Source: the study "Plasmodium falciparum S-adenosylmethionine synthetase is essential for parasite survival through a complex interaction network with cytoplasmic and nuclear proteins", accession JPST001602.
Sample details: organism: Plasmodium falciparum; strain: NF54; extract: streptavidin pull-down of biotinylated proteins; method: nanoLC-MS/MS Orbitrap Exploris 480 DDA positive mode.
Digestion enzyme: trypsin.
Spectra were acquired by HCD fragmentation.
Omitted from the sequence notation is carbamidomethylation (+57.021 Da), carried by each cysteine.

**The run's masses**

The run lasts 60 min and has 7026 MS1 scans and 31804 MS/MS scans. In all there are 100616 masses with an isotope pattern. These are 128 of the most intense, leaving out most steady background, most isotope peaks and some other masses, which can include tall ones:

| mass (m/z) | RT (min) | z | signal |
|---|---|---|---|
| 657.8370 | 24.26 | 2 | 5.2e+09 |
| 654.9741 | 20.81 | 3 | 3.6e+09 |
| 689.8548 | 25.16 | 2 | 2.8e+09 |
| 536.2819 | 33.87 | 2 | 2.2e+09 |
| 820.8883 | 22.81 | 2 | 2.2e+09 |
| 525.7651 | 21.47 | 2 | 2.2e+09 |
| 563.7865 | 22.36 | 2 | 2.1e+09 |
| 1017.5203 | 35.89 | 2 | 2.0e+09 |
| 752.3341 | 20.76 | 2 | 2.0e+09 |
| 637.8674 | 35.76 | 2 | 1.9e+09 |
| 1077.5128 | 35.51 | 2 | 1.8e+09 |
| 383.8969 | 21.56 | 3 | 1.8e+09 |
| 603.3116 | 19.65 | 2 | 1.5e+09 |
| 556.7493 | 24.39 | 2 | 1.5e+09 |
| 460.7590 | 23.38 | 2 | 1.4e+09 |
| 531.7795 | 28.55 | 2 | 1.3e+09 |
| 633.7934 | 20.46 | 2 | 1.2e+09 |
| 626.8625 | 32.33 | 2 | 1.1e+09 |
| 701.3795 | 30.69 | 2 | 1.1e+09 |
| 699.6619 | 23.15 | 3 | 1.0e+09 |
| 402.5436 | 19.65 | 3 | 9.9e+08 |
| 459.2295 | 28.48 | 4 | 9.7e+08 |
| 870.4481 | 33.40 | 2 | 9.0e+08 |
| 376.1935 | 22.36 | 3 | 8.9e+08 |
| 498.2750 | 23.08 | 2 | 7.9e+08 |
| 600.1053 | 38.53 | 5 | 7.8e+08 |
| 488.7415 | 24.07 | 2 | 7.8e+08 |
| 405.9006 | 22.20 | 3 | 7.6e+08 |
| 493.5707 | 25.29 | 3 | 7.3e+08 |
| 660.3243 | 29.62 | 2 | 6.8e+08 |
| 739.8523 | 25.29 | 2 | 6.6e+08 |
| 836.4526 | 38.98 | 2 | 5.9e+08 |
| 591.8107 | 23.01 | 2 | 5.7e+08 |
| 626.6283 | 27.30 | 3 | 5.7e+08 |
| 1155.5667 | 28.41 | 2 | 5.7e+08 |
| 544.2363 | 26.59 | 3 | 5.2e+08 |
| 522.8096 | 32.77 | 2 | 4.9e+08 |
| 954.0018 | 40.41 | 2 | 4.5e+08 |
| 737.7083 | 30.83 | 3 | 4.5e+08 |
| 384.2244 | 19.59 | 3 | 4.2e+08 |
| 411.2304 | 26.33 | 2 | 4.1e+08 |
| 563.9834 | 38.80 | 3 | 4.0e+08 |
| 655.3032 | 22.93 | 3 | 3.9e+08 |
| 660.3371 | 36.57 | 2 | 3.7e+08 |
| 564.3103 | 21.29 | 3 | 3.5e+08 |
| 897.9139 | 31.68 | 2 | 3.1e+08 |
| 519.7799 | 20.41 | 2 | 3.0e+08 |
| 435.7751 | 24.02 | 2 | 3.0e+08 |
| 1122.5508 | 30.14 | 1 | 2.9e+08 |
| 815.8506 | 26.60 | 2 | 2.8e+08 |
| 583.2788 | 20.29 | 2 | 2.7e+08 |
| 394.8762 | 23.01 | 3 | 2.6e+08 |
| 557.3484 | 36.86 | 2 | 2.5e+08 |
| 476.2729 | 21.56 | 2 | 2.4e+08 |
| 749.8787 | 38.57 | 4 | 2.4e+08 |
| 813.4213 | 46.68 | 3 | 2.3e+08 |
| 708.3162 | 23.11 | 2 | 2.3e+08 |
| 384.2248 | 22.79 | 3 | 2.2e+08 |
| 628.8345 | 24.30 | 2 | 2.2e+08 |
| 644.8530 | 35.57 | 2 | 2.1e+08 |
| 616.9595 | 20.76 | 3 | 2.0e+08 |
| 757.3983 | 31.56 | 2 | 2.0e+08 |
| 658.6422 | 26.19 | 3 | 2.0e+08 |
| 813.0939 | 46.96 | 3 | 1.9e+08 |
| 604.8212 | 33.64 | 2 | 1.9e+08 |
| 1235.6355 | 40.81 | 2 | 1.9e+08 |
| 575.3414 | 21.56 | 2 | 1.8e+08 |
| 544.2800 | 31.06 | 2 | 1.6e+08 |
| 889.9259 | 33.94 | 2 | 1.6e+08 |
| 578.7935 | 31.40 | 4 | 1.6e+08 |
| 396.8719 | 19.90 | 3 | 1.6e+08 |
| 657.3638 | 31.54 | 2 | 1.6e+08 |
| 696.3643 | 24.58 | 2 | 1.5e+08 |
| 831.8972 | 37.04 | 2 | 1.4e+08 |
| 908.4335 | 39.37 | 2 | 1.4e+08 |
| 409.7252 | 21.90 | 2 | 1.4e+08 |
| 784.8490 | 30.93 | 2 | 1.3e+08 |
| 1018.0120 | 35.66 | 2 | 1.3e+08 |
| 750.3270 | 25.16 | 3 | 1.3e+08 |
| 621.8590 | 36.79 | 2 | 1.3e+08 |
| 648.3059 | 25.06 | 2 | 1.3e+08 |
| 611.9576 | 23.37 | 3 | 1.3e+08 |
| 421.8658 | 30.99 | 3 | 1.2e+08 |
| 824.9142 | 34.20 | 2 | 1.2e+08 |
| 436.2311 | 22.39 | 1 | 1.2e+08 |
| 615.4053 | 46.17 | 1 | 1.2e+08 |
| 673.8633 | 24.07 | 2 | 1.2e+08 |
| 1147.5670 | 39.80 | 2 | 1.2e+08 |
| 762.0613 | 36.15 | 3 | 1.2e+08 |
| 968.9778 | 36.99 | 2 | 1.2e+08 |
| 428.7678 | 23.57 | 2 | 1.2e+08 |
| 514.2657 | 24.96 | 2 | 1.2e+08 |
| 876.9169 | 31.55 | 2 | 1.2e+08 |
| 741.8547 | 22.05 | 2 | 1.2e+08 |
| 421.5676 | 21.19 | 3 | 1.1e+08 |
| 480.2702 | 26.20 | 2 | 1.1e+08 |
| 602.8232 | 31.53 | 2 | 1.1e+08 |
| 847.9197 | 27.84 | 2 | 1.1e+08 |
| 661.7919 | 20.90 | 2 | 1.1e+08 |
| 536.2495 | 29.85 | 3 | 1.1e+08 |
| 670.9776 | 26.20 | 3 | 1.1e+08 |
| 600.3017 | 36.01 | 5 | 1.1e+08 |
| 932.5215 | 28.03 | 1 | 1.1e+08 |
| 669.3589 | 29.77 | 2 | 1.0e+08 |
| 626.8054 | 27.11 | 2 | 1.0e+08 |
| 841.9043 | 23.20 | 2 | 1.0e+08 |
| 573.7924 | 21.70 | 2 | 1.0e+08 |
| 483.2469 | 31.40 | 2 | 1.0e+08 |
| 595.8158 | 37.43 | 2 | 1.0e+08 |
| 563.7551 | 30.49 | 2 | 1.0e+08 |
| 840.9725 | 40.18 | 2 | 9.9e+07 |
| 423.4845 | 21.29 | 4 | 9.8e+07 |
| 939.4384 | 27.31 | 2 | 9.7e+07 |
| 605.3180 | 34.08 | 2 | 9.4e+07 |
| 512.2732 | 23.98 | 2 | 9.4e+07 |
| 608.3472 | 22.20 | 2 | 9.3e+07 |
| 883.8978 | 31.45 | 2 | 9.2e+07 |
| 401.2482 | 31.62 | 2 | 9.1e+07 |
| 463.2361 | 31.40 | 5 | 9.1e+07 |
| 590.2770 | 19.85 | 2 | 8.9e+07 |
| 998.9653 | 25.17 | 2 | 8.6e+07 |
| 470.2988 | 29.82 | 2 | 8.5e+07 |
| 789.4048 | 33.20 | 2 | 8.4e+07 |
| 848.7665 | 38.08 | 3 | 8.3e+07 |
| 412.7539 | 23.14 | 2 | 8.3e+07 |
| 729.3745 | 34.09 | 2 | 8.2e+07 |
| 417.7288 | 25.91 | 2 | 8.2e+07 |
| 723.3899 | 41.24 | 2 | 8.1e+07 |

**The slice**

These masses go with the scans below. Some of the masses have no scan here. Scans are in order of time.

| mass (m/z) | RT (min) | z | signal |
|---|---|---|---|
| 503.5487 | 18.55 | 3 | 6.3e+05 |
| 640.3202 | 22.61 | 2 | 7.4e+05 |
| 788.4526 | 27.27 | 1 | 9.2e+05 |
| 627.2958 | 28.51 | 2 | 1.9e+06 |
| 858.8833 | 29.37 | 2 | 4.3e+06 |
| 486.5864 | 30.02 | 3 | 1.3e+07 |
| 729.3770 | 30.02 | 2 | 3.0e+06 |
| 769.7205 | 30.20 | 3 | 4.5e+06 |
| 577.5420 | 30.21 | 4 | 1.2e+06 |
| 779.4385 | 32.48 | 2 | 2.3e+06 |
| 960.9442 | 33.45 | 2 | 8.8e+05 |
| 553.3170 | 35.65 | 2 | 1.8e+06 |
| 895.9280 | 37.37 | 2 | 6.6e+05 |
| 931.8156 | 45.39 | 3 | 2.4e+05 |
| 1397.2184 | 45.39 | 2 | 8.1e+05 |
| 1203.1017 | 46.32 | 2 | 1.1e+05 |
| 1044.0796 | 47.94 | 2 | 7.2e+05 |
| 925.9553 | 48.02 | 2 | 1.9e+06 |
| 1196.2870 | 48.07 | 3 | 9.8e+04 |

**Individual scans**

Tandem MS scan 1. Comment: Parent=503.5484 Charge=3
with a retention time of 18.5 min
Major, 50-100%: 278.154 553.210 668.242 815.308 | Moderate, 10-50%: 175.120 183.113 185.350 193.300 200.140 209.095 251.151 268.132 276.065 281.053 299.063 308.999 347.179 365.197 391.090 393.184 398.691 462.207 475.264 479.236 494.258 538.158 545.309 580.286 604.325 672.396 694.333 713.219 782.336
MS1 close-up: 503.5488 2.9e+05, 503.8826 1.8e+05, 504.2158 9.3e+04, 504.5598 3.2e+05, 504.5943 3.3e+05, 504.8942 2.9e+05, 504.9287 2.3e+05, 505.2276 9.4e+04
Sequences that fit:
1. NIHNTNFDCDMK | 0.99
Ions assigned: 200.140 a2; 251.151 int IH; 276.065 int DC; 278.154 y2; 347.179 b3-H2O; 365.197 b3; 393.184 y3; 462.207 b4-NH3; 479.236 b4; 553.210 y4; 580.286 b5; 668.242 y5; 694.333 b6; 815.308 y6

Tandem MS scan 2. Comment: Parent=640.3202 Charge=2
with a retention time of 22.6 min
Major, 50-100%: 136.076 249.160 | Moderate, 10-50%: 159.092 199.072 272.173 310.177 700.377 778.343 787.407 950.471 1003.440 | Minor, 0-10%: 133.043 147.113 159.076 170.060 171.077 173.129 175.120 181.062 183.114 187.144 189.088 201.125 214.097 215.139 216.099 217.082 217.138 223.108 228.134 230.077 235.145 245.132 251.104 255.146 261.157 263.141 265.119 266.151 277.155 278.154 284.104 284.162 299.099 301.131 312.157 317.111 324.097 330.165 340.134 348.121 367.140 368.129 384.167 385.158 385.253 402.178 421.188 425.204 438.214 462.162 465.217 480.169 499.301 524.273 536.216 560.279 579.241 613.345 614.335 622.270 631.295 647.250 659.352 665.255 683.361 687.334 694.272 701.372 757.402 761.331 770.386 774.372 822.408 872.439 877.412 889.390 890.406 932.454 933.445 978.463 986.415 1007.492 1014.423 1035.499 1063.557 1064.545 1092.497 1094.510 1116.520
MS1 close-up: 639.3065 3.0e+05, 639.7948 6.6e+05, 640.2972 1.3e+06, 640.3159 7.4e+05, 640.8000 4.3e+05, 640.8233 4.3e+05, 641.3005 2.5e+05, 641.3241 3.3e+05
Sequences that fit:
1. ESLYSSNNLPR | 0.99
Ions assigned: 136.076 immonium Y; 173.129 int SL-CO; 175.120 y1; 183.114 int SL-H2O; 189.088 a2; 199.072 b2-H2O; 201.125 int SL; 217.082 b2; 223.108 int YS-CO; 228.134 int NL; 251.104 int YS; 255.146 y2-NH3; 272.173 y2; 312.157 b3-H2O; 330.165 b3; 385.253 y3; 499.301 y4; 613.345 y5; 700.377 y6; 770.386 y7-NH3; 787.407 y7; 932.454 y8-H2O; 933.445 y8-NH3; 950.471 y8; 1063.557 y9
Probably mixed in: YINDSYVDYK [z=2] - 147.113 y1; 277.155 b2; 310.177 y2; 425.204 y3; 524.273 y4; 687.334 y5; 774.372 y6; 1003.440 y8; 1116.520 y9

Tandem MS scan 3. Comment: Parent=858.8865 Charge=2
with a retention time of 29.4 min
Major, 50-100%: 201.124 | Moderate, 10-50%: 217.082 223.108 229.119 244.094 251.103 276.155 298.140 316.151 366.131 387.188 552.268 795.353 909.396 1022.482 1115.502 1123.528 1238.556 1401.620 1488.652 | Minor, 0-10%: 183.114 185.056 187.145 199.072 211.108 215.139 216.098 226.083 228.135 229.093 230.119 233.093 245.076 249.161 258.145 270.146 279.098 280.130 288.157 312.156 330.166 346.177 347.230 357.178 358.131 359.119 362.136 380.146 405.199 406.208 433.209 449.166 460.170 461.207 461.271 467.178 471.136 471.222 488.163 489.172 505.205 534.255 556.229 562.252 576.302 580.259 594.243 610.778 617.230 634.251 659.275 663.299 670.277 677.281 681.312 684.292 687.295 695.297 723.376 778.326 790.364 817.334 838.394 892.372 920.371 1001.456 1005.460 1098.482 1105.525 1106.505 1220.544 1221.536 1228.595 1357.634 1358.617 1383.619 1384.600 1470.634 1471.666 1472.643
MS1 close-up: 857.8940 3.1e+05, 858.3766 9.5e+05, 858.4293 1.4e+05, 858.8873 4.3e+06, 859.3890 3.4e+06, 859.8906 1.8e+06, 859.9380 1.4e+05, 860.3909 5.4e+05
Sequences that fit:
1. DLSYDTLNNEFEEK | 0.99
Ions assigned: 187.145 int TL-CO; 199.072 int DT-H2O; 201.124 a2; 211.108 b2-H2O; 215.139 int TL; 216.098 int NE-CO; 217.082 int DT; 223.108 int SY-CO; 226.083 int NE-H2O; 228.135 int LN; 229.093 int NN; 229.119 b2; 233.093 int SY-H2O; 244.094 int NE; 251.103 int SY; 258.145 y2-H2O; 276.155 y2; 279.098 int YD; 288.157 a3; 298.140 b3-H2O; 312.156 int DTL-H2O; 316.151 b3; 330.166 int DTL; 362.136 int YDT-H2O; 366.131 int SYD; 380.146 int YDT; 387.188 y3-H2O; 405.199 y3; 461.207 b4-H2O; 467.178 int SYDT; 471.222 int LNNE; 505.205 int NNEF; 534.255 y4-H2O; 552.268 y4; 594.243 b5; 610.778 y10-H2O²⁺; 663.299 y5-H2O; 677.281 b6-H2O; 681.312 y5; 778.326 y6-NH3; 790.364 b7-H2O; 795.353 y6; 892.372 y7-NH3; 909.396 y7; 1005.460 y8-NH3; 1022.482 y8; 1105.525 y9-H2O; 1106.505 y9-NH3; 1123.528 y9; 1220.544 y10-H2O; 1221.536 y10-NH3; 1238.556 y10; 1383.619 y11-H2O; 1384.600 y11-NH3; 1401.620 y11; 1470.634 y12-H2O; 1488.652 y12
Probably mixed in: DENELNYDFDNSLK [z=2] - 245.076 b2; 347.230 y3; 359.119 b3; 461.271 y4; 488.163 b4; 576.302 y5; 838.394 y7; 1001.456 y8; 1115.502 y9; 1228.595 y10; 1357.634 y11; 1471.666 y12

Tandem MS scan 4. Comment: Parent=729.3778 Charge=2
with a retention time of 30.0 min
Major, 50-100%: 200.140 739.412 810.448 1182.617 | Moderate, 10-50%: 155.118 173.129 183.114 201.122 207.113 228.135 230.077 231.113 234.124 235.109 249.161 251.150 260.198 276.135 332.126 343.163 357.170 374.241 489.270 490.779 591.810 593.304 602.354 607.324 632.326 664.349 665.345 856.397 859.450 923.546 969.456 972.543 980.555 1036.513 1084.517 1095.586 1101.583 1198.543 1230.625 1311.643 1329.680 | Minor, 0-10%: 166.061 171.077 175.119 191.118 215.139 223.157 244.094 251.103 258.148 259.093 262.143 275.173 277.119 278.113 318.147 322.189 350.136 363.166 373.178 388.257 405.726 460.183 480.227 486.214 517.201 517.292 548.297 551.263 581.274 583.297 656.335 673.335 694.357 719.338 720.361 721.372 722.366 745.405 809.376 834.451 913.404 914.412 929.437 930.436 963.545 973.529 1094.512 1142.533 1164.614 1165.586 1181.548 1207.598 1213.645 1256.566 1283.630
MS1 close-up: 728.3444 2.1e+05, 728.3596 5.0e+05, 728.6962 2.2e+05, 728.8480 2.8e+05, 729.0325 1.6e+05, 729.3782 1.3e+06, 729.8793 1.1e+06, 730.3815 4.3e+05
Sequences that fit:
1. NIEELNLDEIQK | 0.99
Ions assigned: 200.140 a2; 228.135 b2; 258.148 y2-NH3; 275.173 y2; 343.163 int NLD; 388.257 y3; 486.214 b4; 517.292 y4; 632.326 y5; 720.361 p-H2O²⁺; 745.405 y6; 859.450 y7; 972.543 y8; 1101.583 y9; 1165.586 b10-H2O; 1230.625 y10; 1311.643 b11

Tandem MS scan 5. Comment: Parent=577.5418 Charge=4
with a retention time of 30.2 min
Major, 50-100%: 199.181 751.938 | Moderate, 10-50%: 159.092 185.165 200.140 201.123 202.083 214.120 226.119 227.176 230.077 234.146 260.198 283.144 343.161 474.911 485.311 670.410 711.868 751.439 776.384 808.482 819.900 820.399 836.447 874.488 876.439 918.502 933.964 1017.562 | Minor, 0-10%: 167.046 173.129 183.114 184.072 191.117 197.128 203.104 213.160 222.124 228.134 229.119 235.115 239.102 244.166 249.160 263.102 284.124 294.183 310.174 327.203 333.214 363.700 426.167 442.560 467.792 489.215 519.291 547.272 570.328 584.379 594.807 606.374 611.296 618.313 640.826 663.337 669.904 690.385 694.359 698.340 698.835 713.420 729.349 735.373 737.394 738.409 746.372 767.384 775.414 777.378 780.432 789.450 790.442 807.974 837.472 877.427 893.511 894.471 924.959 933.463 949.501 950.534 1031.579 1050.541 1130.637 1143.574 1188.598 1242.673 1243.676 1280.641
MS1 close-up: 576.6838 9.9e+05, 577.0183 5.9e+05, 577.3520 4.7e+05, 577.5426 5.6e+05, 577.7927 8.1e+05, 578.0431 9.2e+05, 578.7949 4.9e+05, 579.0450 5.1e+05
Sequences that fit:
1. NDLVNLSGVDHGHLTSEWVSK | 0.99
Ions assigned: 159.092 immonium W; 202.083 a2; 230.077 b2; 234.146 y2; 327.203 int LVN; 333.214 y3; 343.161 b3; 519.291 y4; 611.296 b12²⁺; 640.826 y11²⁺; 698.340 y12²⁺; 735.373 y6; 767.384 y14-H2O²⁺; 776.384 y14²⁺; 819.900 y15²⁺; 820.399 y15²⁺ M+1; 876.439 y16²⁺; 894.471 b9-H2O; 924.959 y17-NH3²⁺; 933.463 y17²⁺; 933.964 y17²⁺ M+1; 949.501 y8; 1143.574 y10; 1280.641 y11

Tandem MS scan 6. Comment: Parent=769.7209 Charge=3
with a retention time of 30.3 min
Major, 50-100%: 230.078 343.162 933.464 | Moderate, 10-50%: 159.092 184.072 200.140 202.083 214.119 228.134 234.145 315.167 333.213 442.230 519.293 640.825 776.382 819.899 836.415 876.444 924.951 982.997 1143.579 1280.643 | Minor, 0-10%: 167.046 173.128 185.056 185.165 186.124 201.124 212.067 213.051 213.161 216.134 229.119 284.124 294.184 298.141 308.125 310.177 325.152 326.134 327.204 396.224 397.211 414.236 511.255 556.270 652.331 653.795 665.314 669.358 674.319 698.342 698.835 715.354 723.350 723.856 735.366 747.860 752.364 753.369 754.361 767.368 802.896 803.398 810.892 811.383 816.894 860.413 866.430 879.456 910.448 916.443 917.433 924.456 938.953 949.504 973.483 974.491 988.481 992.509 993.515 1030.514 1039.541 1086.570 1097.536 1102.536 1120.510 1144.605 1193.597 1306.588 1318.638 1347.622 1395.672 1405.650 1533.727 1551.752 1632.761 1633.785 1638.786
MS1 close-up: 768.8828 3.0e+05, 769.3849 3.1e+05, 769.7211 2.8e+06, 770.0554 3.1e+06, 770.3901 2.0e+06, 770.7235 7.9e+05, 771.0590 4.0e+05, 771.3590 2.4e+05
Same neutral mass as scan 5, in a different charge state and at about the same time. The peaks in common include that scan's y10, y11, y11²⁺, y12²⁺, y14²⁺, y15²⁺, y16²⁺ and y17²⁺.
Sequences that fit:
1. NDLVNLSGVDHGHLTSEWVSK | 0.99
Ions assigned: 159.092 immonium W; 173.128 int LS-CO; 185.165 int LV-CO; 186.124 int VN-CO; 200.140 int NL-CO; 201.124 int LS; 202.083 a2; 212.067 b2-H2O; 213.051 b2-NH3; 213.161 int LV; 214.119 int VN; 216.134 y2-H2O; 228.134 int NL; 229.119 int DL; 230.078 b2; 234.145 y2; 315.167 a3; 325.152 b3-H2O; 326.134 b3-NH3; 327.204 int LVN; 333.213 y3; 343.162 b3; 414.236 a4; 442.230 b4; 519.293 y4; 556.270 b5; 640.825 y11²⁺; 652.331 b6-NH3; 669.358 b6; 698.342 y12²⁺; 735.366 y6; 767.368 y14-H2O²⁺; 776.382 y14²⁺; 810.892 y15-H2O²⁺; 811.383 y15-NH3²⁺; 819.899 y15²⁺; 836.415 y7; 876.444 y16²⁺; 924.456 y17-H2O²⁺; 924.951 y17-NH3²⁺; 933.464 y17²⁺; 949.504 y8; 974.491 y18-NH3²⁺; 982.997 y18²⁺; 1039.541 y19²⁺; 1086.570 y9; 1143.579 y10; 1280.643 y11; 1395.672 y12; 1551.752 y14; 1638.786 y15

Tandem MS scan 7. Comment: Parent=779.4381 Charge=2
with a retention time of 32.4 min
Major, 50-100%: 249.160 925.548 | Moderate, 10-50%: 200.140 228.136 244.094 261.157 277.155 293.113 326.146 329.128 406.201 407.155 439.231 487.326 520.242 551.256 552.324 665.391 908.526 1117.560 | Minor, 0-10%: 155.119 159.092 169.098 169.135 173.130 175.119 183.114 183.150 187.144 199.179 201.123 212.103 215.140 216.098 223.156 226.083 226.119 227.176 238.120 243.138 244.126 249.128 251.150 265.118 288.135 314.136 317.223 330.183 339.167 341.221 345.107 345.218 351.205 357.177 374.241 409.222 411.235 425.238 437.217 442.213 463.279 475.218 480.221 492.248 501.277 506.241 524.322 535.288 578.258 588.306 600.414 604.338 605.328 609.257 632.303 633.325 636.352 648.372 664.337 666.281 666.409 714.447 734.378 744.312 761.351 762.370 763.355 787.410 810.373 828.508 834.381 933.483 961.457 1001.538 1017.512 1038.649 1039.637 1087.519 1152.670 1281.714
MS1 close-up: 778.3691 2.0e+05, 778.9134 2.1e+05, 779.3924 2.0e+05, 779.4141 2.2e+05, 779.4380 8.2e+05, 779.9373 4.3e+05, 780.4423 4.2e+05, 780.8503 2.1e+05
Sequences that fit:
1. IYENIPNNILLNK | 0.99
Ions assigned: 244.126 y2-NH3; 249.160 a2; 261.157 y2; 277.155 b2; 326.146 int PNN; 339.167 int ENI-H2O; 341.221 int NIL; 357.177 int ENI; 374.241 y3; 406.201 b3; 407.155 int YEN; 439.231 int NIPN; 463.279 y8²⁺; 487.326 y4; 492.248 a4; 520.242 b4; 600.414 y5; 605.328 a5; 633.325 b5; 714.447 y6; 828.508 y7; 908.526 y8-NH3; 925.548 y8; 1038.649 y9; 1152.670 y10; 1281.714 y11

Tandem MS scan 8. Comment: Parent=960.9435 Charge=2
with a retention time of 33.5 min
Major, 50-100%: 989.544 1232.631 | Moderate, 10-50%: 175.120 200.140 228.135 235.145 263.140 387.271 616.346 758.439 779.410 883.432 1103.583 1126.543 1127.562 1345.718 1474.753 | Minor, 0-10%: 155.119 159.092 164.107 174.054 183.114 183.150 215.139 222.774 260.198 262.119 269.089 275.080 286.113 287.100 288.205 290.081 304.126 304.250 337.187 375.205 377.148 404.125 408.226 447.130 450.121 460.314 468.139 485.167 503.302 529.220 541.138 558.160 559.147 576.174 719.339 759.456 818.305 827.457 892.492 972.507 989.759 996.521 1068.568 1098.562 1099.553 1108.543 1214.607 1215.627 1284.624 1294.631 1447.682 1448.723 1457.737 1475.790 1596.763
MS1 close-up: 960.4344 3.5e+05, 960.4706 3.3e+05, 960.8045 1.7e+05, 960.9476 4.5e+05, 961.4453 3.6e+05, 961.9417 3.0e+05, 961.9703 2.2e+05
Sequences that fit:
1. GDNCEIENPLYNDVLR | 0.99
Ions assigned: 175.120 y1; 269.089 b3-H2O; 275.080 int NC; 287.100 b3; 288.205 y2; 290.081 int CE; 387.271 y3; 404.125 int NCE; 447.130 b4; 558.160 b5-H2O; 559.147 b5-NH3; 576.174 b5; 616.346 y5; 779.410 y6; 818.305 b7; 892.492 y7; 972.507 y8-NH3; 989.544 y8; 1103.583 y9; 1232.631 y10; 1345.718 y11; 1457.737 y12-NH3; 1474.753 y12

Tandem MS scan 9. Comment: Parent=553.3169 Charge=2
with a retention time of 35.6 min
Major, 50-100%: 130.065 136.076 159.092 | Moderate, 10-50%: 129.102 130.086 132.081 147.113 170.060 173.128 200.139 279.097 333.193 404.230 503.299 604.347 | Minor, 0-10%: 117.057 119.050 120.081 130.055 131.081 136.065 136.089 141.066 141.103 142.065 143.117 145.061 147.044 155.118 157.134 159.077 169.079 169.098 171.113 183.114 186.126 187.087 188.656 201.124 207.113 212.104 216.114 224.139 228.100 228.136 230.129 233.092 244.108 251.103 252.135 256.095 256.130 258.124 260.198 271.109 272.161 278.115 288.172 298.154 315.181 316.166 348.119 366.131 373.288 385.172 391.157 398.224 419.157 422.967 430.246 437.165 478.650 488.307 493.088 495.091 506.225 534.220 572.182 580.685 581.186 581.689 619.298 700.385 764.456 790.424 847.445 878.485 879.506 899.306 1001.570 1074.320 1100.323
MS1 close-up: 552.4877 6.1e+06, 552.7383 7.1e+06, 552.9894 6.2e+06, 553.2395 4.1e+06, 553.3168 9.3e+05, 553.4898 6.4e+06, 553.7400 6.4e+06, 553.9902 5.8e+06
Sequences that fit:
1. NINYLDLIK | 0.98
Ions assigned: 129.102 y1-H2O; 130.086 y1-NH3; 136.076 immonium Y; 147.113 y1; 200.139 a2; 228.136 b2; 260.198 y2; 373.288 y3; 488.307 y4; 506.225 int NYLD; 764.456 y6; 878.485 y7

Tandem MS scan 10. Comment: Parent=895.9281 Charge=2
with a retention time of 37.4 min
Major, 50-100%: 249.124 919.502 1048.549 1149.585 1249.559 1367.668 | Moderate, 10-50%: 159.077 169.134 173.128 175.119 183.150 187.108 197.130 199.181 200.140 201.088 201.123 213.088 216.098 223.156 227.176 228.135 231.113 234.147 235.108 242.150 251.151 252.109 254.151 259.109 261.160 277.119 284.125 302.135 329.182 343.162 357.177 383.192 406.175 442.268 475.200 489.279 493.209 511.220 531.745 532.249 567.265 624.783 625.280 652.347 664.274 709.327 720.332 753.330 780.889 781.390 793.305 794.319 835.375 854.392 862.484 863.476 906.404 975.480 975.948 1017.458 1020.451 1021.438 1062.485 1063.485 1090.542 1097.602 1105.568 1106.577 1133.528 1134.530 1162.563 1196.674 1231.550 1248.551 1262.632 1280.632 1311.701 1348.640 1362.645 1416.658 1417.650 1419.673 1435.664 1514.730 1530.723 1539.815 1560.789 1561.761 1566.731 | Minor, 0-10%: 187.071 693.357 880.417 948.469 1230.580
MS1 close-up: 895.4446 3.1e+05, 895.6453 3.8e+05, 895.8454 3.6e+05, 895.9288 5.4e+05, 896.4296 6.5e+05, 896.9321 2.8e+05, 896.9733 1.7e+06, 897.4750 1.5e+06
Sequences that fit:
1. EFFSMTEGPLYNSIR | 0.99
Ions assigned: 175.119 y1; 249.124 a2; 259.109 b2-H2O; 277.119 b2; 284.125 int EGP; 406.175 b3-H2O; 489.279 y4; 493.209 b4-H2O; 511.220 b4; 652.347 y5; 862.484 y7; 919.502 y8; 1048.549 y9; 1149.585 y10; 1262.632 y11-H2O; 1280.632 y11; 1367.668 y12; 1514.730 y13

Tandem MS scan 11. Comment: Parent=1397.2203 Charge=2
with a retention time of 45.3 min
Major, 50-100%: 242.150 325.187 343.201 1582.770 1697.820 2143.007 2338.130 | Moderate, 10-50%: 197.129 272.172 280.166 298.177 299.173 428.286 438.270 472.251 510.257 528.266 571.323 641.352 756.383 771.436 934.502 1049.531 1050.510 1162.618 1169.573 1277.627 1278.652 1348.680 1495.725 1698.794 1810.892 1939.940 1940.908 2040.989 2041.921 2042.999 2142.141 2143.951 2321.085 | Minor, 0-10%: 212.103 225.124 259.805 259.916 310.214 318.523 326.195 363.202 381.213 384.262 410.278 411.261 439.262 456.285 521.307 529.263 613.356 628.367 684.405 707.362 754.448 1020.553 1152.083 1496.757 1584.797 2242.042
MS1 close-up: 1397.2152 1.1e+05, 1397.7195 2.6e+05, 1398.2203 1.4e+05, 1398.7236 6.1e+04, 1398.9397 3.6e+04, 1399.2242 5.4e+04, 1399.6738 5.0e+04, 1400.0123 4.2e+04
Sequences that fit:
1. LQTLPVTTEIDSFADIDYSLVEAPR | 0.99
Ions assigned: 197.129 int PV; 225.124 b2-NH3; 242.150 b2; 272.172 y2; 280.166 int PVT-H2O; 298.177 int PVT; 310.214 int LPV; 325.187 b3-H2O; 343.201 b3; 411.261 int TLPV; 428.286 a4; 438.270 b4-H2O; 439.262 b4-NH3; 456.285 b4; 472.251 y4; 528.266 int PVTTE; 571.323 y5; 641.352 int PVTTEI; 684.405 y6; 771.436 y7; 934.502 y8; 1049.531 y9; 1162.618 y10; 1169.573 y21²⁺; 1277.627 y11; 1348.680 y12; 1495.725 y13; 1582.770 y14; 1697.820 y15; 1810.892 y16; 1939.940 y17; 2040.989 y18; 2321.085 y21-NH3; 2338.130 y21

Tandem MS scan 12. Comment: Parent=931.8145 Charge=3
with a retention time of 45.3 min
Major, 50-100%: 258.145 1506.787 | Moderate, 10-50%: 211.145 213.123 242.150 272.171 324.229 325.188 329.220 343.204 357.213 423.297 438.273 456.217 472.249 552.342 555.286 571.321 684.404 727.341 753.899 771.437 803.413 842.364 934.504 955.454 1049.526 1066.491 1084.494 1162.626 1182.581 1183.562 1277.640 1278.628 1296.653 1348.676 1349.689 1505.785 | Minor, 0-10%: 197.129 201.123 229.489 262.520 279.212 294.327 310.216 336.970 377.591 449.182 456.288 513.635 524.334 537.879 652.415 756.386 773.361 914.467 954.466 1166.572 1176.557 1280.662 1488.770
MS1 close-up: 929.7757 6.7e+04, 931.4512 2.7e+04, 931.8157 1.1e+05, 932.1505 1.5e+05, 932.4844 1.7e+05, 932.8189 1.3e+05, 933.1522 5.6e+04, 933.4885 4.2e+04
Same neutral mass as scan 11, at another charge and at about the same time. The peaks in common include scan 11's y5, y6, y7, y8, y9, y10, y11 and y12.
Sequences that fit:
1. LQTLPVTTEIDSFADIDYSLVEAPR | 0.99
Ions assigned: 242.150 b2; 272.171 y2; 310.216 int LPV; 325.188 b3-H2O; 343.204 b3; 438.273 b4-H2O; 456.288 b4; 472.249 y4; 571.321 y5; 652.415 b6; 684.404 y6; 771.437 y7; 934.504 y8; 1049.526 y9; 1162.626 y10; 1277.640 y11; 1280.662 b12-H2O; 1348.676 y12; 1349.689 y12 M+1

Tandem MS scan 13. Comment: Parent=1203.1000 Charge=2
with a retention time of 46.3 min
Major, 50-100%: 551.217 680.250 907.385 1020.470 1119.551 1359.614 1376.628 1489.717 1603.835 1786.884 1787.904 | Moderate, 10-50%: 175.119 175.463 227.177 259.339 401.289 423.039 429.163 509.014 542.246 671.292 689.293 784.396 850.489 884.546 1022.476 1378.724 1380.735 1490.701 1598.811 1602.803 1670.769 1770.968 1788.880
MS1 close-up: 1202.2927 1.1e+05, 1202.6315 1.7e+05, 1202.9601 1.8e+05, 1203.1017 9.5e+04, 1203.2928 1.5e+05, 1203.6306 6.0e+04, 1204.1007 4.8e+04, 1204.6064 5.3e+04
Sequences that fit:
1. IESETELLIQEVINIECEDK with an M+1 precursor | 0.90
Ions assigned: 227.177 int LL; 542.246 b5-H2O; 551.217 y4; 671.292 b6-H2O; 680.250 y5; 689.293 b6; 907.385 y7; 1020.470 y8; 1119.551 y9; 1359.614 y11-NH3; 1376.628 y11; 1489.717 y12; 1602.803 y13

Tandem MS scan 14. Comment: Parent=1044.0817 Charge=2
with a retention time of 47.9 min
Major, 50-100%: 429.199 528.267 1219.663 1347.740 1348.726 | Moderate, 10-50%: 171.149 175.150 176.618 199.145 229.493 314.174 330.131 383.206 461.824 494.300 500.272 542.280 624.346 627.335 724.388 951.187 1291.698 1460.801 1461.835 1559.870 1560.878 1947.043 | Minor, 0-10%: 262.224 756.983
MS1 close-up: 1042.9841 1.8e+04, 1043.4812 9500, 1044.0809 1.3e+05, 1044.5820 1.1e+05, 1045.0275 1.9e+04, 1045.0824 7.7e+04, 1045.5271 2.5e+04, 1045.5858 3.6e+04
Sequences that fit:
1. VVDDVVIGAPWVITESFIK | 0.99
Ions assigned: 171.149 a2; 199.145 b2; 314.174 b3; 330.131 int VDD; 383.206 int PWV; 429.199 b4; 494.300 y4; 500.272 a5; 528.267 b5; 627.335 b6; 724.388 y6; 1219.663 y10; 1347.740 y12; 1460.801 y13; 1559.870 y14; 1560.878 y14 M+1

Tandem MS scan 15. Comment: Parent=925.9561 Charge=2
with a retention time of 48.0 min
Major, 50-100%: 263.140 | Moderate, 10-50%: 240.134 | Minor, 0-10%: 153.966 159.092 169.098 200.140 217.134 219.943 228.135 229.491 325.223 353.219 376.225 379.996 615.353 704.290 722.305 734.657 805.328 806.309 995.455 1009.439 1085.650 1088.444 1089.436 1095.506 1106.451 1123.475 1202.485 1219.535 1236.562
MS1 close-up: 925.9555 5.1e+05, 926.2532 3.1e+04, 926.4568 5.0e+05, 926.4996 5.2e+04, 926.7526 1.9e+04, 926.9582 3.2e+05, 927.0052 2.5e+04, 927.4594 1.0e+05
Sequences that fit:
1. NLEDSYTNWIPAAIPF | 0.90
Ions assigned: 159.092 immonium W; 169.098 int PA; 200.140 a2; 228.135 b2; 240.134 int PAA; 263.140 y2; 353.219 int IPAA; 376.225 y3; 615.353 y6; 704.290 b6-H2O; 722.305 b6; 1106.451 b9-NH3; 1123.475 b9; 1219.535 b10-NH3; 1236.562 b10

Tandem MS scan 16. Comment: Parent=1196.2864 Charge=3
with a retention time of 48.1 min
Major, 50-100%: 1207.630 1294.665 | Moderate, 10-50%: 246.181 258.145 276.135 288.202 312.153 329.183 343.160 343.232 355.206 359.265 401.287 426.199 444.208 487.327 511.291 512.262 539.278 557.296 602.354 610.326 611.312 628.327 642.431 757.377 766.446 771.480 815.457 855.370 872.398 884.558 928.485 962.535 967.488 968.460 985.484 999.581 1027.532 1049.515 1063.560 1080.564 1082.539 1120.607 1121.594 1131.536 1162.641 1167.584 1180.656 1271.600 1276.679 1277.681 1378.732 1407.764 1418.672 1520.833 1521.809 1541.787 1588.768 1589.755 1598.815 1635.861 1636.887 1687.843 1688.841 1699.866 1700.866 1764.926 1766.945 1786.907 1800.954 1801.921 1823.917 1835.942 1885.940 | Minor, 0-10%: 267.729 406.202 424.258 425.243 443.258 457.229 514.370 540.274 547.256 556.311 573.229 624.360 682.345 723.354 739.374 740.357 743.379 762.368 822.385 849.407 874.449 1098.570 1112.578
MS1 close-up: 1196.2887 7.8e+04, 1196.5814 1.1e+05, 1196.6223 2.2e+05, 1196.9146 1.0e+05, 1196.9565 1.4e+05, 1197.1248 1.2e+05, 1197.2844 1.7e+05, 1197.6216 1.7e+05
Sequences that fit: unknown

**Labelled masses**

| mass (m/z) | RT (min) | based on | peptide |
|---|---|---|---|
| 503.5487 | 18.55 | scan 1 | NIHNTNFDCDMK |
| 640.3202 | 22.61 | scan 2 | ESLYSSNNLPR |
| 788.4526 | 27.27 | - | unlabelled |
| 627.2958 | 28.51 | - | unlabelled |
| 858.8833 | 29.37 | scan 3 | DLSYDTLNNEFEEK |
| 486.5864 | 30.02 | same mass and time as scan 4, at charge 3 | NIEELNLDEIQK |
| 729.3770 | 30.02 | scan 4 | NIEELNLDEIQK |
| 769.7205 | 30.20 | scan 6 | NDLVNLSGVDHGHLTSEWVSK |
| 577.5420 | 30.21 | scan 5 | NDLVNLSGVDHGHLTSEWVSK |
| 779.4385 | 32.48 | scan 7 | IYENIPNNILLNK |
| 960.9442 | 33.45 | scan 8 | GDNCEIENPLYNDVLR |
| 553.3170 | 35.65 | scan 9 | NINYLDLIK |
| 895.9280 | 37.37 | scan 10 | EFFSMTEGPLYNSIR |
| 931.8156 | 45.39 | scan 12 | LQTLPVTTEIDSFADIDYSLVEAPR |
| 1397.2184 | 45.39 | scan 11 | LQTLPVTTEIDSFADIDYSLVEAPR |
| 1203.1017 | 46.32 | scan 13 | IESETELLIQEVINIECEDK with an M+1 precursor |
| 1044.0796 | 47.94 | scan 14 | VVDDVVIGAPWVITESFIK |
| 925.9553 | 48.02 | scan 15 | NLEDSYTNWIPAAIPF |
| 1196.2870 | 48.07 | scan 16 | unlabelled |